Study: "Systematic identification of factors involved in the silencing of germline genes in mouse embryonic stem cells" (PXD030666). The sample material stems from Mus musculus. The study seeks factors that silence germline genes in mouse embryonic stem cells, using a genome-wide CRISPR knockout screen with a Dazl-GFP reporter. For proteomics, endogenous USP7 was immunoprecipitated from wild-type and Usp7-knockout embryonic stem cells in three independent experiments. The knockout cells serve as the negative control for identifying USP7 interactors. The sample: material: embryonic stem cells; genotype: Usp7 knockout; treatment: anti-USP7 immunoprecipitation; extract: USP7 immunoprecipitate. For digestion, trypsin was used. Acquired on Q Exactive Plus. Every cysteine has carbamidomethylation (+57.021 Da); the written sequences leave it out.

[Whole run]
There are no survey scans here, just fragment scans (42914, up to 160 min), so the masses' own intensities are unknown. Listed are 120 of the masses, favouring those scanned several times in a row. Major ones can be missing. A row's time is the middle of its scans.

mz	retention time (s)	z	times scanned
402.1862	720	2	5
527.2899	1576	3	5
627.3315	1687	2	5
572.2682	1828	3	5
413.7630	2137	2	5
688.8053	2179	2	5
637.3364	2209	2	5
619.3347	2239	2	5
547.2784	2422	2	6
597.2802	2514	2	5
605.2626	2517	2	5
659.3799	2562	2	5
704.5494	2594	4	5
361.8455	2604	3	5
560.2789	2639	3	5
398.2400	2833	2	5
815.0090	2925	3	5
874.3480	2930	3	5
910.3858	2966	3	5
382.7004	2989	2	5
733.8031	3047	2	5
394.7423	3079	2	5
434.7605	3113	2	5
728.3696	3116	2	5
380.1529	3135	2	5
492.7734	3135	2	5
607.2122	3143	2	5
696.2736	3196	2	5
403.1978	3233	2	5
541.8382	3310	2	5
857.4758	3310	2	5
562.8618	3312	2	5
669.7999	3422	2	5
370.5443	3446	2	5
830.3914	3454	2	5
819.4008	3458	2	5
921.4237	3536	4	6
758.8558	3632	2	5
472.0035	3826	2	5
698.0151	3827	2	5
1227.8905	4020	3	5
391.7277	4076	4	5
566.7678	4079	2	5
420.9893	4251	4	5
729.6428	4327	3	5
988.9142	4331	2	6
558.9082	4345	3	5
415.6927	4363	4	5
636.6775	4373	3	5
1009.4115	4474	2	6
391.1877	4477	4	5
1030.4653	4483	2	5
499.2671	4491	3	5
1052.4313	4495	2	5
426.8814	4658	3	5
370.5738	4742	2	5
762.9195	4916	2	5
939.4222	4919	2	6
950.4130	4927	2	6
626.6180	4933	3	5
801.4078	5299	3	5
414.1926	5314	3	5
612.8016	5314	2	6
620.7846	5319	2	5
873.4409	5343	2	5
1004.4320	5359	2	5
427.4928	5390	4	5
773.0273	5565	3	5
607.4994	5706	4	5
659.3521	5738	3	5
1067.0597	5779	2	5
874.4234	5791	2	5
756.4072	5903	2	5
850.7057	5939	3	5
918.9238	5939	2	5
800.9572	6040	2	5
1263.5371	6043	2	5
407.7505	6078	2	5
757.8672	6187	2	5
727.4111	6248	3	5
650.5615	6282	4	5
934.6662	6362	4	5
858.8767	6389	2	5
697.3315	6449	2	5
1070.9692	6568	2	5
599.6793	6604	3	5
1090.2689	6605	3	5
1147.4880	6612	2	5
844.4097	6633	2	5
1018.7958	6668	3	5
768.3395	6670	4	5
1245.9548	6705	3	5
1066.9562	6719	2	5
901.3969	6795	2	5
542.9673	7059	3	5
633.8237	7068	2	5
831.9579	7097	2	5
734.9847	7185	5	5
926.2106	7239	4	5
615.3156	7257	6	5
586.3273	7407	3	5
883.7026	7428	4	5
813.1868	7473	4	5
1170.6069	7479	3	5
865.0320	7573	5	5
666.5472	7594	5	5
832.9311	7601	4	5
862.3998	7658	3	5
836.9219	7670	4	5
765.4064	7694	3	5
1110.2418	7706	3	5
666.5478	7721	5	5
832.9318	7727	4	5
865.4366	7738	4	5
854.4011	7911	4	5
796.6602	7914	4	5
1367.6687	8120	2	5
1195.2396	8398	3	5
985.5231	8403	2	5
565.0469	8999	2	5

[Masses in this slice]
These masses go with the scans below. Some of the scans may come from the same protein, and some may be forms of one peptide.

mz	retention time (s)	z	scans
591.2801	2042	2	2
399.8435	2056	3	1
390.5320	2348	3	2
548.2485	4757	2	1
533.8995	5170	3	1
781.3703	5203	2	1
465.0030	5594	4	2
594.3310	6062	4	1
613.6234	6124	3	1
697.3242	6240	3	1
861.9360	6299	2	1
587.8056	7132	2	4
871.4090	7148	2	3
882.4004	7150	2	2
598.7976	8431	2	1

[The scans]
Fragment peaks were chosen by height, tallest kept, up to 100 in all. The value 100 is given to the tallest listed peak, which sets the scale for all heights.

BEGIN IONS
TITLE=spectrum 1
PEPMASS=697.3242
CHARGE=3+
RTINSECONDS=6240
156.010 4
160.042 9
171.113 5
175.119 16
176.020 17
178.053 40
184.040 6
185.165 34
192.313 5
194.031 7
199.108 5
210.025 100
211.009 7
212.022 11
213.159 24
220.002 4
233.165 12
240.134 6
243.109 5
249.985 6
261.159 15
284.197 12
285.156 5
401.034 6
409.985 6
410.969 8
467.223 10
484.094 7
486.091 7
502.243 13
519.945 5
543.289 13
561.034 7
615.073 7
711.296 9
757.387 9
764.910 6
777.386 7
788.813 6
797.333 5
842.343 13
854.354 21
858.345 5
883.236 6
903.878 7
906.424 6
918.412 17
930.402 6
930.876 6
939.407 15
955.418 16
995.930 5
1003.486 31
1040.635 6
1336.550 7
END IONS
Possible sequences:
1. VLAVNQEN[Deamidated]EHLMEDYER | 0.90
Protein: Alpha-actinin-4 (Actn4, P57780)
Explained peaks: 175.12 y1 +R | 467.22 y3 +YE | 711.30 y5 +ED | 842.34 y6 +M | 955.42 y7 +L | 1336.55 y10 +N[Deamidated]EH | 797.33 y12^2 +QE | 854.35 y13^2 +N | 903.88 y14^2 +V | 939.41 y15^2 +A | 995.93 y16^2 +L | 213.16 b2 +VL | 284.20 b3 +A | 788.81 y12-NH3^2 | 930.40 y15-H2O^2 | 930.88 y15-NH3^2 | 185.17 a2 | 285.16 int. AVN

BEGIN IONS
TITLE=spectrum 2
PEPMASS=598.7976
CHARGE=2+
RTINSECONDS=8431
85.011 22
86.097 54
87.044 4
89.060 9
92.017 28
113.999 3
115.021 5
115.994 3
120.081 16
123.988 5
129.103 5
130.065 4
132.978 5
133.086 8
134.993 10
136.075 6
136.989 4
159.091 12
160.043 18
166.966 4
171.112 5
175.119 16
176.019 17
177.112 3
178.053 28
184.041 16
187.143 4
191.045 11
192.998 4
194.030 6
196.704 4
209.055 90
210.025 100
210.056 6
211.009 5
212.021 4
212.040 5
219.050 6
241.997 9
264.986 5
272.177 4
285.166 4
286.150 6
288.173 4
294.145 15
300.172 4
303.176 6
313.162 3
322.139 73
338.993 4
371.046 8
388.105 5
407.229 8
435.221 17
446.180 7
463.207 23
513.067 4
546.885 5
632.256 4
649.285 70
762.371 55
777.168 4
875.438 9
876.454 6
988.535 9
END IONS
Possible sequences:
1. EGLLLWCQR with a sodium ion in place of a proton (+21.982 Da); the site is not settled | 0.90
Protein: Alpha-actinin-4 (Actn4, P57780) (or a close relative)
Explained peaks: 175.12 y1 +R | 303.18 y2 +Q | 463.21 y3 +C | 649.29 y4 +W | 762.37 y5 +L | 988.54 y7 +LL | 209.06 b2 +E[Cation:Na]G | 322.14 b3 +L | 435.22 b4 +L | 285.17 y2-H2O | 286.15 y2-NH3 | 446.18 y3-NH3 | 632.26 y4-NH3 | 191.05 b2-H2O | 294.15 a3 | 407.23 a4 | 171.11 int. GL | 272.18 int. LW-CO | 300.17 int. LW | 86.10 imm L/I | 159.09 imm W | 210.06 b2 M+1

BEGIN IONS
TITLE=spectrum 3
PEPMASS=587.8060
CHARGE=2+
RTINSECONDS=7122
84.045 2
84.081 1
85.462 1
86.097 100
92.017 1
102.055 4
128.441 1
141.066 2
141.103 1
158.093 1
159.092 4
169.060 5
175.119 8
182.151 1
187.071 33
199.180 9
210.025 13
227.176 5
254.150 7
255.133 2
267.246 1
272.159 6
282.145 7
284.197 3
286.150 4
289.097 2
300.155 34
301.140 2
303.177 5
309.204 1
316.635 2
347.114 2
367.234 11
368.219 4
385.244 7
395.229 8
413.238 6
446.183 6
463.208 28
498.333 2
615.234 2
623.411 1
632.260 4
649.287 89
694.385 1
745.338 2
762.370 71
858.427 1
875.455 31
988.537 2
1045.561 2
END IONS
Against scan 2, this peptide measures about 21.98 Da lighter. The peaks in common include that scan's y1, y2, y3, y4, y5 and y7. Shifted by that mass: scan 2's b2 to 187.07, b3 to 300.16, b4 to 413.24.
Possible sequences:
1. EGLLLWCQR | 0.99
Protein: Alpha-actinin-4 (Actn4, P57780) (or a close relative)
Explained peaks: 175.12 y1 +R | 303.18 y2 +Q | 463.21 y3 +C | 649.29 y4 +W | 762.37 y5 +L | 875.46 y6 +L | 988.54 y7 +L | 1045.56 y8 +G | 187.07 b2 +EG | 300.16 b3 +L | 413.24 b4 +L | 158.09 y1-NH3 | 286.15 y2-NH3 | 446.18 y3-NH3 | 632.26 y4-NH3 | 316.64 y4-NH3^2 | 745.34 y5-NH3 | 858.43 y6-NH3 | 169.06 b2-H2O | 282.15 b3-H2O | 395.23 b4-H2O | 694.39 b6-H2O | 102.06 a1 | 272.16 a3 | 385.24 a4 | 199.18 int. LL-CO | 227.18 int. LL | 284.20 int. GLL | 289.10 int. CQ | 347.11 int. WC | 84.05 imm E-H2O | 86.10 imm L/I | 159.09 imm W

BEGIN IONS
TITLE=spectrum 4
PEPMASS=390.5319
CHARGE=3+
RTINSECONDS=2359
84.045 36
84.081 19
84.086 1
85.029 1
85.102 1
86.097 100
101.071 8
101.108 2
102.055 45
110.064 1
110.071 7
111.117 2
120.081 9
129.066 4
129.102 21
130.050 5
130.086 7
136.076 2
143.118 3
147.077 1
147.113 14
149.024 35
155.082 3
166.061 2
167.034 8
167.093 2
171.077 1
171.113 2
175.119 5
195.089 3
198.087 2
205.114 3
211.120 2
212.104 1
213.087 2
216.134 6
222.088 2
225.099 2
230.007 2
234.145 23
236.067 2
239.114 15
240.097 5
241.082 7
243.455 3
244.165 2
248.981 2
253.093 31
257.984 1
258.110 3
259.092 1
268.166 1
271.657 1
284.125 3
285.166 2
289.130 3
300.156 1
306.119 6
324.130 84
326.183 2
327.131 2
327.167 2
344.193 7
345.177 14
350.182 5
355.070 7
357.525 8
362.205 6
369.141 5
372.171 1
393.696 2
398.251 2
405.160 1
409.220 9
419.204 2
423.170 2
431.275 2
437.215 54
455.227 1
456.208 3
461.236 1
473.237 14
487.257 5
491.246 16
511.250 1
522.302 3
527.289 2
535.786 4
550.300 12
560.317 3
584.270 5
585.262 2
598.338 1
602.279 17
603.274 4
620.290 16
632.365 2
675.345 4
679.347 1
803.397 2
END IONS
Possible sequences:
1. DHALLEEQSK | 0.99
Protein: Alpha-actinin-4 (Actn4, P57780)
Explained peaks: 147.11 y1 +K | 234.15 y2 +S | 362.21 y3 +Q | 491.25 y4 +E | 620.29 y5 +E | 253.09 b2 +DH | 324.13 b3 +A | 437.22 b4 +L | 550.30 b5 +L | 679.35 b6 +E | 129.10 y1-H2O | 130.09 y1-NH3 | 216.13 y2-H2O | 344.19 y3-H2O | 345.18 y3-NH3 | 473.24 y4-H2O | 602.28 y5-H2O | 306.12 b3-H2O | 419.20 b4-H2O | 225.10 a2 | 409.22 a4 | 522.30 a5 | 240.10 int. EQ-H2O | 241.08 int. EE-H2O | 258.11 int. EQ | 259.09 int. EE | 84.05 imm E-H2O | 84.08 imm K-NH3 | 86.10 imm L/I | 101.07 imm Q | 101.11 imm K | 102.06 imm E | 110.07 imm H

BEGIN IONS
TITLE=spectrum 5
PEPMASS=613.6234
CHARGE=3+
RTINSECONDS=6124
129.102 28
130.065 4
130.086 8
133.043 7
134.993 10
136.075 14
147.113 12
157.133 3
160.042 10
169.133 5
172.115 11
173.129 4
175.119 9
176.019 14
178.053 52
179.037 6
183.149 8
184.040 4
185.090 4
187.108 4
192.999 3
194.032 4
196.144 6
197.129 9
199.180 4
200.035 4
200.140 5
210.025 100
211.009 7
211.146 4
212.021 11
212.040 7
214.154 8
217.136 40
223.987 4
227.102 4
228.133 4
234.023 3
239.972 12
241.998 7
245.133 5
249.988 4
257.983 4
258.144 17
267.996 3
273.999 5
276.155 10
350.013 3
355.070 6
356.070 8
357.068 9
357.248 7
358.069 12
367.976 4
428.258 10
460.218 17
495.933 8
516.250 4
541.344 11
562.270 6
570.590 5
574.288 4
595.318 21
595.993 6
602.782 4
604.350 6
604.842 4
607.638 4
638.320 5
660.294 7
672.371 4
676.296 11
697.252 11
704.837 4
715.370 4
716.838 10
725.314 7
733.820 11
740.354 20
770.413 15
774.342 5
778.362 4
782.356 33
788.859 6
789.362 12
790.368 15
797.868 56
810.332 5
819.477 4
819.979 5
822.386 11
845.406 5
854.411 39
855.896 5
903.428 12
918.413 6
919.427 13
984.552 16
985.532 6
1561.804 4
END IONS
Possible sequences:
1. MLDAEDIVNTARPDEK + a sodium ion in place of a proton (+21.982 Da) (site open) | 0.90
Protein: Alpha-actinin-4 (Actn4, P57780)
Explained peaks: 147.11 y1 +K | 276.16 y2 +E | 715.37 y6 | 704.84 y12^2 | 740.35 y13^2 +A | 797.87 y14^2 +D | 854.41 y15^2 +L | 245.13 b2 +ML | 697.25 b6 | 810.33 b7 +I | 782.36 b14^2 | 129.10 y1-H2O | 130.09 y1-NH3 | 258.14 y2-H2O | 788.86 y14-H2O^2 | 789.36 y14-NH3^2 | 845.41 y15-H2O^2 | 217.14 a2

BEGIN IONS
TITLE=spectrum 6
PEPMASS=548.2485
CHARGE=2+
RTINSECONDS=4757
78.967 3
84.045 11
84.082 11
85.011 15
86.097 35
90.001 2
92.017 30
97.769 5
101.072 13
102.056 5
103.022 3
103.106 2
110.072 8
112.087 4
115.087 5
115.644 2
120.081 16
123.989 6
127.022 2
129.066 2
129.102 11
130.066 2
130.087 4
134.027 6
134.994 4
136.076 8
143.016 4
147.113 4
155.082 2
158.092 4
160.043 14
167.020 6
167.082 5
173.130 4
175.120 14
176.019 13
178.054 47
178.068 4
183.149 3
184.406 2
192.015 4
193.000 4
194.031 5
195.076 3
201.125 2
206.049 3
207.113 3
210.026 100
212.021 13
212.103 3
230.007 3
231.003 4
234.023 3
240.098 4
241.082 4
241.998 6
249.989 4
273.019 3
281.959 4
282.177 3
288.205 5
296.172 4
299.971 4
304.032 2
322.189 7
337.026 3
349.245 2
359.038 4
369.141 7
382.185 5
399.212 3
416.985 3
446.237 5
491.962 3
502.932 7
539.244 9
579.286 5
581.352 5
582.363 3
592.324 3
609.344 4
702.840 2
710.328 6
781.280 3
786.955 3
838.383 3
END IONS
Possible sequences:
1. QEQMQEFR | 0.85
Protein: Alpha-actinin-4 (Actn4, P57780)
Explained peaks: 175.12 y1 +R | 322.19 y2 +F | 579.29 y4 +QE | 710.33 y5 +M | 838.38 y6 +Q | 158.09 y1-NH3 | 240.10 b2-H2O | 241.08 b2-NH3 | 369.14 b3-NH3 | 101.07 a1 | 539.24 p-H2O^2 | 84.05 imm E-H2O | 102.06 imm E | 112.09 imm R-NH3 | 120.08 imm F

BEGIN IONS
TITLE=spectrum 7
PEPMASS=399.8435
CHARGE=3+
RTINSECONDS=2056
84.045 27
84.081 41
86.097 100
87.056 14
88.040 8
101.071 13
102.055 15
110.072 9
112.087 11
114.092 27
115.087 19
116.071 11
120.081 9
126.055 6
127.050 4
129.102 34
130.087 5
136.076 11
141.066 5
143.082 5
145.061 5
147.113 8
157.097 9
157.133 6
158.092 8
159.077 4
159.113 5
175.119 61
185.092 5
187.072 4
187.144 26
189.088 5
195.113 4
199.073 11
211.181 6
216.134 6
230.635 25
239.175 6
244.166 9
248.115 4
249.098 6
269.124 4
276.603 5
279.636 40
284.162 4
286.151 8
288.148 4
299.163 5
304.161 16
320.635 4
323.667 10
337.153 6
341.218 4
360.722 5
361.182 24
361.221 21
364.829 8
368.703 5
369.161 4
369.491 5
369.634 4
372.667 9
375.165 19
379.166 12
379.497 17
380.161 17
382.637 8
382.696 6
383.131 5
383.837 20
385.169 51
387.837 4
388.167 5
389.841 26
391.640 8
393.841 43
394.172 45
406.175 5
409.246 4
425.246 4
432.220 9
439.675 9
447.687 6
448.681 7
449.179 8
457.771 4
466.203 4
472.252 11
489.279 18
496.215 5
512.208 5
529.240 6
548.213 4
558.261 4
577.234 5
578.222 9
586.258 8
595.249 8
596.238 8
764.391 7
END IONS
Possible sequences:
1. STLPDADRER + a calcium ion in place of two protons (+37.947 Da) (site open) | 0.90
Protein: Alpha-actinin-4 (Actn4, P57780)
Explained peaks: 175.12 y1 +R | 304.16 y2 +E | 230.64 y3^2 +R | 288.15 y4^2 +D | 323.67 y5^2 +A | 448.68 y7^2 +PD[Cation:Ca] | 337.15 y8^3 +L | 189.09 b2 +ST | 447.69 b8^2 | 512.21 b9^2 +E | 158.09 y1-NH3 | 286.15 y2-H2O | 558.26 y4-NH3 | 279.64 y4-NH3^2 | 391.64 y6-NH3^2 | 439.68 y7-H2O^2 | 496.22 y8-H2O^2 | 284.16 b3-H2O | 393.84 p-H2O^3 | 394.17 p-NH3^3 | 84.05 imm E-H2O | 86.10 imm L/I | 88.04 imm D | 102.06 imm E | 112.09 imm R-NH3 | 449.18 y7^2 M+1

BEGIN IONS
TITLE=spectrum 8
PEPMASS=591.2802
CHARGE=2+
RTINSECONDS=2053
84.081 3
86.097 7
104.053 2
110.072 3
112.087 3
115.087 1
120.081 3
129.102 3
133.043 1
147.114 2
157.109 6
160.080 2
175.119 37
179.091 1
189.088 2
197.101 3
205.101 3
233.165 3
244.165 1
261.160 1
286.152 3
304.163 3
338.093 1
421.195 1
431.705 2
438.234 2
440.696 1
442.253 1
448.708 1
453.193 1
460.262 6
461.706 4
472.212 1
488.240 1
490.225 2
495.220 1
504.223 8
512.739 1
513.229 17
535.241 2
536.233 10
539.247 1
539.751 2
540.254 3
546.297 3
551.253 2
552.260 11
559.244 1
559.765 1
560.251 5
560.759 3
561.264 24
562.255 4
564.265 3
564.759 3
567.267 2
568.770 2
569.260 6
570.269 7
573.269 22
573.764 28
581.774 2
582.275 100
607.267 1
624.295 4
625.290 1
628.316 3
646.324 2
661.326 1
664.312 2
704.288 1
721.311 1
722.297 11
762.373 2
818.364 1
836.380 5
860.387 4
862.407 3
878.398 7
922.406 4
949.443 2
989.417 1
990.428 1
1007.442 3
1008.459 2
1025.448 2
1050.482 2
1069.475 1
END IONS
Against scan 7, this peptide measures about 15.96 Da lighter. Shared peaks include scan 7's b2, y1 and y2. Moved by the same mass, divided by the ion's charge: scan 7's b9^2 to 504.22, y7^2 to 440.70.
Possible sequences:
1. STLPDADRER with a sodium ion in place of a proton (+21.982 Da); the site is not settled | 0.90
Protein: Alpha-actinin-4 (Actn4, P57780)
Explained peaks: 175.12 y1 +R | 304.16 y2 +E | 460.26 y3 +R | 646.32 y5 +AD | 440.70 y7^2 +PD[Cation:Na] | 189.09 b2 +ST | 536.23 b5 +LPD[Cation:Na] | 607.27 b6 +A | 722.30 b7 +D | 878.40 b8 +R | 1007.44 b9 +E | 504.22 b9^2 | 157.11 y1-H2O | 286.15 y2-H2O | 442.25 y3-H2O | 628.32 y5-H2O | 488.24 y8-H2O^2 | 539.25 y9-NH3^2 | 704.29 b7-H2O | 860.39 b8-H2O | 495.22 b9-H2O^2 | 582.28 p-H2O^2 | 472.21 int. ADRE | 86.10 imm L/I | 112.09 imm R-NH3 | 539.75 y9-NH3^2 M+1

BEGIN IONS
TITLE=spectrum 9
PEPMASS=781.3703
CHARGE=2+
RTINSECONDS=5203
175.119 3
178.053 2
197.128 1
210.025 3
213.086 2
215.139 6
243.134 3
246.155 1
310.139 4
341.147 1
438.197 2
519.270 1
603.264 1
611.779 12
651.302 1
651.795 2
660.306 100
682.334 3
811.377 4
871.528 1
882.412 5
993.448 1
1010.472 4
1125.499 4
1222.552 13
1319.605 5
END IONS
Possible sequences:
1. ELPPDQAEYCIAR | 0.99
Protein: Alpha-actinin-4 (Actn4, P57780) (or a close relative)
Explained peaks: 175.12 y1 +R | 246.16 y2 +A | 519.27 y4 +CI | 682.33 y5 +Y | 811.38 y6 +E | 882.41 y7 +A | 1010.47 y8 +Q | 1125.50 y9 +D | 1222.55 y10 +P | 611.78 y10^2 | 1319.61 y11 +P | 660.31 y11^2 | 243.13 b2 +EL | 993.45 y8-NH3 | 603.26 y10-NH3^2 | 651.30 y11-H2O^2 | 651.80 y11-NH3^2 | 215.14 a2 | 213.09 int. PD | 310.14 int. PPD | 341.15 int. PDQ | 438.20 int. PPDQ

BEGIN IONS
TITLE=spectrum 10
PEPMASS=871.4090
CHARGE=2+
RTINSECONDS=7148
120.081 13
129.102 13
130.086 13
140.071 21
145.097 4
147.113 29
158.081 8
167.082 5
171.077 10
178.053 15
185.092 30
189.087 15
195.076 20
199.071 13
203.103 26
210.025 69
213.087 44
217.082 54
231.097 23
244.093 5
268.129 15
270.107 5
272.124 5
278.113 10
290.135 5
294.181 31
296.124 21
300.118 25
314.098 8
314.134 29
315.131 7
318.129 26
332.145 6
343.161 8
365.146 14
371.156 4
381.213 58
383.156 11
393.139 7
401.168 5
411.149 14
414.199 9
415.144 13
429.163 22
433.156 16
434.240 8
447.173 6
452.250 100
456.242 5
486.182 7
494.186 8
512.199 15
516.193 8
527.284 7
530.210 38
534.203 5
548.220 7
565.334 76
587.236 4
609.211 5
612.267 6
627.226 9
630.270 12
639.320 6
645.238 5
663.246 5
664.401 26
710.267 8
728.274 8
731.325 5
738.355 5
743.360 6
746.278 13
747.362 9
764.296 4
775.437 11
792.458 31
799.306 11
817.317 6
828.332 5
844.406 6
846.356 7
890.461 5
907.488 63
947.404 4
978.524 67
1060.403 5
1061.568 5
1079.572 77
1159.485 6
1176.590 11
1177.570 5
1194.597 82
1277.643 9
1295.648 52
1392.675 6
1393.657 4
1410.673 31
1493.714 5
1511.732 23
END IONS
Possible sequences:
1. ETTDTDTADQVIASFK | 0.99
Protein: Alpha-actinin-4 (Actn4, P57780)
Explained peaks: 147.11 y1 +K | 294.18 y2 +F | 381.21 y3 +S | 452.25 y4 +A | 565.33 y5 +I | 664.40 y6 +V | 792.46 y7 +Q | 907.49 y8 +D | 978.52 y9 +A | 1079.57 y10 +T | 1194.60 y11 +D | 1295.65 y12 +T | 1410.67 y13 +D | 1511.73 y14 +T | 231.10 b2 +ET | 332.15 b3 +T | 447.17 b4 +D | 548.22 b5 +T | 663.25 b6 +D | 764.30 b7 +T | 129.10 y1-H2O | 130.09 y1-NH3 | 434.24 y4-H2O | 775.44 y7-NH3 | 890.46 y8-NH3 | 1061.57 y10-H2O | 1176.59 y11-H2O | 1177.57 y11-NH3 | 1277.64 y12-H2O | 639.32 y12-H2O^2 | 1392.68 y13-H2O | 1393.66 y13-NH3 | 1493.71 y14-H2O | 747.36 y14-H2O^2 | 213.09 b2-H2O | 314.13 b3-H2O | 429.16 b4-H2O | 530.21 b5-H2O | 645.24 b6-H2O | 746.28 b7-H2O | 817.32 b8-H2O | 1060.40 b10-H2O | 203.10 a2 | 189.09 int. TD-CO | 199.07 int. TD-H2O | 217.08 int. TD | 244.09 int. DQ | 300.12 int. TTD-H2O | 315.13 int. ADQ | 318.13 int. TTD | 343.16 int. DQV | 414.20 int. ADQV | 433.16 int. TDTD | 456.24 int. DQVI | 120.08 imm F

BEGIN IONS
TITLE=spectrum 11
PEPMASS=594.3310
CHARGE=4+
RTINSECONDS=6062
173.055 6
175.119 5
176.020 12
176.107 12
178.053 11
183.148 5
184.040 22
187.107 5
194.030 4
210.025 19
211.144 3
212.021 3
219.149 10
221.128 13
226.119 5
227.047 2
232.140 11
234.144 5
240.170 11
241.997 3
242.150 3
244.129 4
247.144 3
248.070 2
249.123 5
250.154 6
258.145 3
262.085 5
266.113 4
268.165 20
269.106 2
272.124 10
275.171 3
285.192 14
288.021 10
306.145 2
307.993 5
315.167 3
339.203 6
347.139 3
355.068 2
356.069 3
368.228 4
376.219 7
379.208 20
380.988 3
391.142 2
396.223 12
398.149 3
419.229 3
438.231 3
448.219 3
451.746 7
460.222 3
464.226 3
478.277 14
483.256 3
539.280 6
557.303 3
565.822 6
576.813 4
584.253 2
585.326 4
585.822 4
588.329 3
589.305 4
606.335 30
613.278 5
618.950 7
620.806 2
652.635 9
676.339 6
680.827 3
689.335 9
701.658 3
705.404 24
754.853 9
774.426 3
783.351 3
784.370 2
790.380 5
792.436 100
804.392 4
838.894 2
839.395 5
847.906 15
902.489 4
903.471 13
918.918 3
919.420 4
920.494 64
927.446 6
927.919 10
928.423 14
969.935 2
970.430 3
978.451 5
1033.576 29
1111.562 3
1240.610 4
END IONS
Possible sequences: unidentified
Seems to contain ions of: GDVFTCSVMHEALHNHYTQK [z=4] - 173.06 b2 | 272.12 b3 | 275.17 y2 | 376.22 y3 | 539.28 y4 | 676.34 y5 | 790.38 y6 | 927.45 y7 | 1111.56 y9 | 1240.61 y10

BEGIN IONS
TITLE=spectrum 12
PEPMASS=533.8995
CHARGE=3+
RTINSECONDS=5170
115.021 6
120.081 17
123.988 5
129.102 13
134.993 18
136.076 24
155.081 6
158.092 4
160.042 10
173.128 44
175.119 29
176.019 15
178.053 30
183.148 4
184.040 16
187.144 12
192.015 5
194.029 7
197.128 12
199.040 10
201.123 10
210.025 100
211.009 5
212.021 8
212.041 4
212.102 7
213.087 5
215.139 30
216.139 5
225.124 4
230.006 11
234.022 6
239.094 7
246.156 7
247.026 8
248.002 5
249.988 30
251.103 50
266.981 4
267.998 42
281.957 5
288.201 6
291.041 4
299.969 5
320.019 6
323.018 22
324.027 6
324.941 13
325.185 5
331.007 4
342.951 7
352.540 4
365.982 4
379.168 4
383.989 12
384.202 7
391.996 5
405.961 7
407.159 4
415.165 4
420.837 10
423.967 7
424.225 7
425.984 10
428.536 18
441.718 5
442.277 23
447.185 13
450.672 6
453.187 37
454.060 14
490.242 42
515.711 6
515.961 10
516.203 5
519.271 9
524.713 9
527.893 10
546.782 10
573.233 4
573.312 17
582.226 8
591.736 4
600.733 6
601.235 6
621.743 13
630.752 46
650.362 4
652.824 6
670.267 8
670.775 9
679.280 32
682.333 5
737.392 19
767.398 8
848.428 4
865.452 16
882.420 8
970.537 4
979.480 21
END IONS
Relative to scan 9, this peptide measures about 37.95 Da heavier. The peaks in common include scan 9's y1, y2, y4, y5 and y7. Shifted by that mass, divided by the ion's charge: that scan's y10^2 to 630.75, y11^2 to 679.28.
Possible sequences:
1. ELPPDQAEYCIAR and a potassium ion in place of a proton (+37.956 Da), position not fixed by the fragments | 0.90
Protein: Alpha-actinin-4 (Actn4, P57780) (or a close relative)
Explained peaks: 175.12 y1 +R | 246.16 y2 +A | 519.27 y4 +CI | 682.33 y5 +Y | 882.42 y7 +AE | 441.72 y7^2 | 582.23 y9^2 +D[Cation:K]Q | 630.75 y10^2 +P | 679.28 y11^2 +P | 158.09 y1-NH3 | 573.23 y9-H2O^2 | 621.74 y10-H2O^2 | 670.27 y11-H2O^2 | 670.78 y11-NH3^2 | 225.12 b2-H2O | 215.14 a2 | 527.89 p-H2O^3 | 136.08 imm Y

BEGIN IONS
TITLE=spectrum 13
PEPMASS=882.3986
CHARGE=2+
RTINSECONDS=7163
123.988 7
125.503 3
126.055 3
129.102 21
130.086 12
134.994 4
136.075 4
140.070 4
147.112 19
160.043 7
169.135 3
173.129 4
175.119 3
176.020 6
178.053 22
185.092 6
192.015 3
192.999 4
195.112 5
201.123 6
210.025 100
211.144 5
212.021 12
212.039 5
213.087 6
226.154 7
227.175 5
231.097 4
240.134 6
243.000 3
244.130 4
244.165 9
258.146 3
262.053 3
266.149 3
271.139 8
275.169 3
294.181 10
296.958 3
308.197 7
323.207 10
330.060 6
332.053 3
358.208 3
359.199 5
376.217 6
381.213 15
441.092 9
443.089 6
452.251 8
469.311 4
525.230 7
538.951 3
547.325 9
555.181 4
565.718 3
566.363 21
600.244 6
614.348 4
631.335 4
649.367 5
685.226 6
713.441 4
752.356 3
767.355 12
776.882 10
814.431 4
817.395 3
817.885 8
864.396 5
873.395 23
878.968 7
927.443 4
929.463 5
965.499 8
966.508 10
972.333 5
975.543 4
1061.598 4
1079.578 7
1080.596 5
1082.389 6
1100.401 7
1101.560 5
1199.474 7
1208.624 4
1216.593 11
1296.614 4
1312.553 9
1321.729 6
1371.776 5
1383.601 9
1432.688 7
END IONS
Against scan 10, this peptide measures about 21.98 Da heavier. Shared peaks include scan 10's b2, y1, y2, y3, y4 and y10. Moved by the same mass: scan 10's b6 to 685.23, y11 to 1216.59.
Possible sequences:
1. ETTDTDTADQVIASFK, carrying a sodium ion in place of a proton (+21.982 Da) at an undetermined site | 0.90
Protein: Alpha-actinin-4 (Actn4, P57780)
Explained peaks: 147.11 y1 +K | 294.18 y2 +F | 381.21 y3 +S | 452.25 y4 +A | 1079.58 y10 | 1216.59 y11 +D[Cation:Na] | 767.36 y14^2 +TDT | 817.89 y15^2 +T | 231.10 b2 +ET | 685.23 b6 | 972.33 b9 +TAD | 1100.40 b10 +Q | 1199.47 b11 +V | 1312.55 b12 +I | 1383.60 b13 +A | 129.10 y1-H2O | 130.09 y1-NH3 | 547.33 y5-H2O | 213.09 b2-H2O | 1082.39 b10-H2O | 873.40 p-H2O^2

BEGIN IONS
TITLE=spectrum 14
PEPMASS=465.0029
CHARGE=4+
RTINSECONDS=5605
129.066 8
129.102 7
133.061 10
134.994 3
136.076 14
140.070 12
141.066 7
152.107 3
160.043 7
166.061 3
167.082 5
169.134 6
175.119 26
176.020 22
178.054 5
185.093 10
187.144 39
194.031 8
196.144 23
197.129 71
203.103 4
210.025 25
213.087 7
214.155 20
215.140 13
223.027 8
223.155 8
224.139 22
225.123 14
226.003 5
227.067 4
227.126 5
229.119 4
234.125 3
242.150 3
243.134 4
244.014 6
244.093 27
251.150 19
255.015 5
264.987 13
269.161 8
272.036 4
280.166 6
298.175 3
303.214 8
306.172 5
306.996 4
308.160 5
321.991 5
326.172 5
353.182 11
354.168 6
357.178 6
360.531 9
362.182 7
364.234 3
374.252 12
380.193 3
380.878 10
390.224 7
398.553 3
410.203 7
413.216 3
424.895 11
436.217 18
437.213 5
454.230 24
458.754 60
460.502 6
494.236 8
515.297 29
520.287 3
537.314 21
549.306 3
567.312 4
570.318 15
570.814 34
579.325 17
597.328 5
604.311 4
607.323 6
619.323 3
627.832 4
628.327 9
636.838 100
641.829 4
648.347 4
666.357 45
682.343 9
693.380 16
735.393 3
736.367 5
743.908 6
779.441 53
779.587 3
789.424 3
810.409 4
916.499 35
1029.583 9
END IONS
Possible sequences:
1. QLETIDQLHLEYAKR | 0.99
Protein: Alpha-actinin-4 (Actn4, P57780)
Explained peaks: 175.12 y1 +R | 303.21 y2 +K | 374.25 y3 +A | 537.31 y4 +Y | 269.16 y4^2 | 666.36 y5 +E | 779.44 y6 +L | 390.22 y6^2 | 916.50 y7 +H | 458.75 y7^2 | 306.17 y7^3 | 1029.58 y8 +L | 515.30 y8^2 | 579.33 y9^2 +Q | 636.84 y10^2 +D | 424.90 y10^3 | 693.38 y11^2 +I | 743.91 y12^2 +T | 242.15 b2 +QL | 520.29 y4-NH3 | 648.35 y5-H2O | 570.32 y9-H2O^2 | 570.81 y9-NH3^2 | 627.83 y10-H2O^2 | 628.33 y10-NH3^2 | 735.39 y12-NH3^2 | 224.14 b2-H2O | 225.12 b2-NH3 | 353.18 b3-H2O | 354.17 b3-NH3 | 454.23 b4-H2O | 567.31 b5-H2O | 682.34 b6-H2O | 214.16 a2 | 460.50 p-H2O^4 | 187.14 int. TI-CO | 197.13 int. TI-H2O | 215.14 int. TI | 223.16 int. LH-CO | 229.12 int. ID | 243.13 int. LE | 244.09 int. DQ | 251.15 int. LH | 357.18 int. IDQ | 362.18 int. HLE-H2O | 364.23 int. LHL | 380.19 int. HLE | 494.24 int. DQLH | 136.08 imm Y

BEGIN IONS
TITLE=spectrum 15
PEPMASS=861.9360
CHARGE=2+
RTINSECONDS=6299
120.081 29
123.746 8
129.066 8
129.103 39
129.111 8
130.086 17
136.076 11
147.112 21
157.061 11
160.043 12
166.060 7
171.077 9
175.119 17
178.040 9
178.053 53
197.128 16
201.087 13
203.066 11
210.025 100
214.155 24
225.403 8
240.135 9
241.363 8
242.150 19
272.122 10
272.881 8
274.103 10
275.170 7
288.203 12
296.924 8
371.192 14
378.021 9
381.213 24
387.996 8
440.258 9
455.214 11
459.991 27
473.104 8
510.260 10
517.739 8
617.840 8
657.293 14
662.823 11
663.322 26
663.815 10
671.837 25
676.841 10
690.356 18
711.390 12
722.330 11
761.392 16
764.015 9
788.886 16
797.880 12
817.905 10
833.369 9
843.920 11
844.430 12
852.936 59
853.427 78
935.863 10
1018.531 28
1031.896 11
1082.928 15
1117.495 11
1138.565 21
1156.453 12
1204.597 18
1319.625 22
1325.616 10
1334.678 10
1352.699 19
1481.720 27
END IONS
Possible sequences:
1. QLETIDQLHLEYAK plus a sodium ion in place of a proton (+21.982 Da), site not determined | 0.90
Protein: Alpha-actinin-4 (Actn4, P57780)
Explained peaks: 147.11 y1 +K | 381.21 y3 +YA | 510.26 y4 +E | 1138.57 y9 | 1352.70 y11 +TI | 676.84 y11^2 | 1481.72 y12 +E | 242.15 b2 +QL | 371.19 b3 +E | 722.33 b6 +TID[Cation:Na] | 671.84 b11^2 | 788.89 b13^2 +YA | 129.10 y1-H2O | 130.09 y1-NH3 | 1334.68 y11-H2O | 455.21 b4-NH3 | 833.37 b7-NH3 | 1325.62 b11-NH3 | 662.82 b11-H2O^2 | 663.32 b11-NH3^2 | 214.16 a2 | 852.94 p-H2O^2 | 853.43 p-NH3^2 | 136.08 imm Y

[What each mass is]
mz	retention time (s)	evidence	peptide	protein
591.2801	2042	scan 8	STLPDADRER with a sodium ion in place of a proton (+21.982 Da) (unlocalised)	Actn4
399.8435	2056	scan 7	STLPDADRER, carrying a calcium ion in place of two protons (+37.947 Da) at an undetermined site	Actn4
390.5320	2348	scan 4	DHALLEEQSK	Actn4
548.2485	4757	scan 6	QEQMQEFR	Actn4
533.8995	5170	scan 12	ELPPDQAEYCIAR with a potassium ion in place of a proton (+37.956 Da) (unlocalised)	Actn4 (or a close relative)
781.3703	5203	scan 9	ELPPDQAEYCIAR	Actn4 (or a close relative)
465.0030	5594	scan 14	QLETIDQLHLEYAKR	Actn4
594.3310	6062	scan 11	unlabelled	-
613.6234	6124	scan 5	MLDAEDIVNTARPDEK with a sodium ion in place of a proton (+21.982 Da) (unlocalised)	Actn4
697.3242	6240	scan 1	VLAVNQEN[Deamidated]EHLMEDYER	Actn4
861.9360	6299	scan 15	QLETIDQLHLEYAK and a sodium ion in place of a proton (+21.982 Da), position not fixed by the fragments	Actn4
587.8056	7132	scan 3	EGLLLWCQR	Actn4 (or a close relative)
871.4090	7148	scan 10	ETTDTDTADQVIASFK	Actn4
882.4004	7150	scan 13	ETTDTDTADQVIASFK with a sodium ion in place of a proton (+21.982 Da) (unlocalised)	Actn4
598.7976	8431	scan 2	EGLLLWCQR + a sodium ion in place of a proton (+21.982 Da) (site open)	Actn4 (or a close relative)

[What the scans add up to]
- Scans 1, 2, 3, 4, 5, 6, 7, 8, 9, 10, 12, 13, 14 and 15: 10 peptides of Alpha-actinin-4 (Actn4, P57780). These scans cover residues 168-176, 241-256, 285-301, 523-537, 576-585, 635-644, 765-772, 839-854 and 871-883 of its 912 residues. 2 of the peptides could also come from a close relative.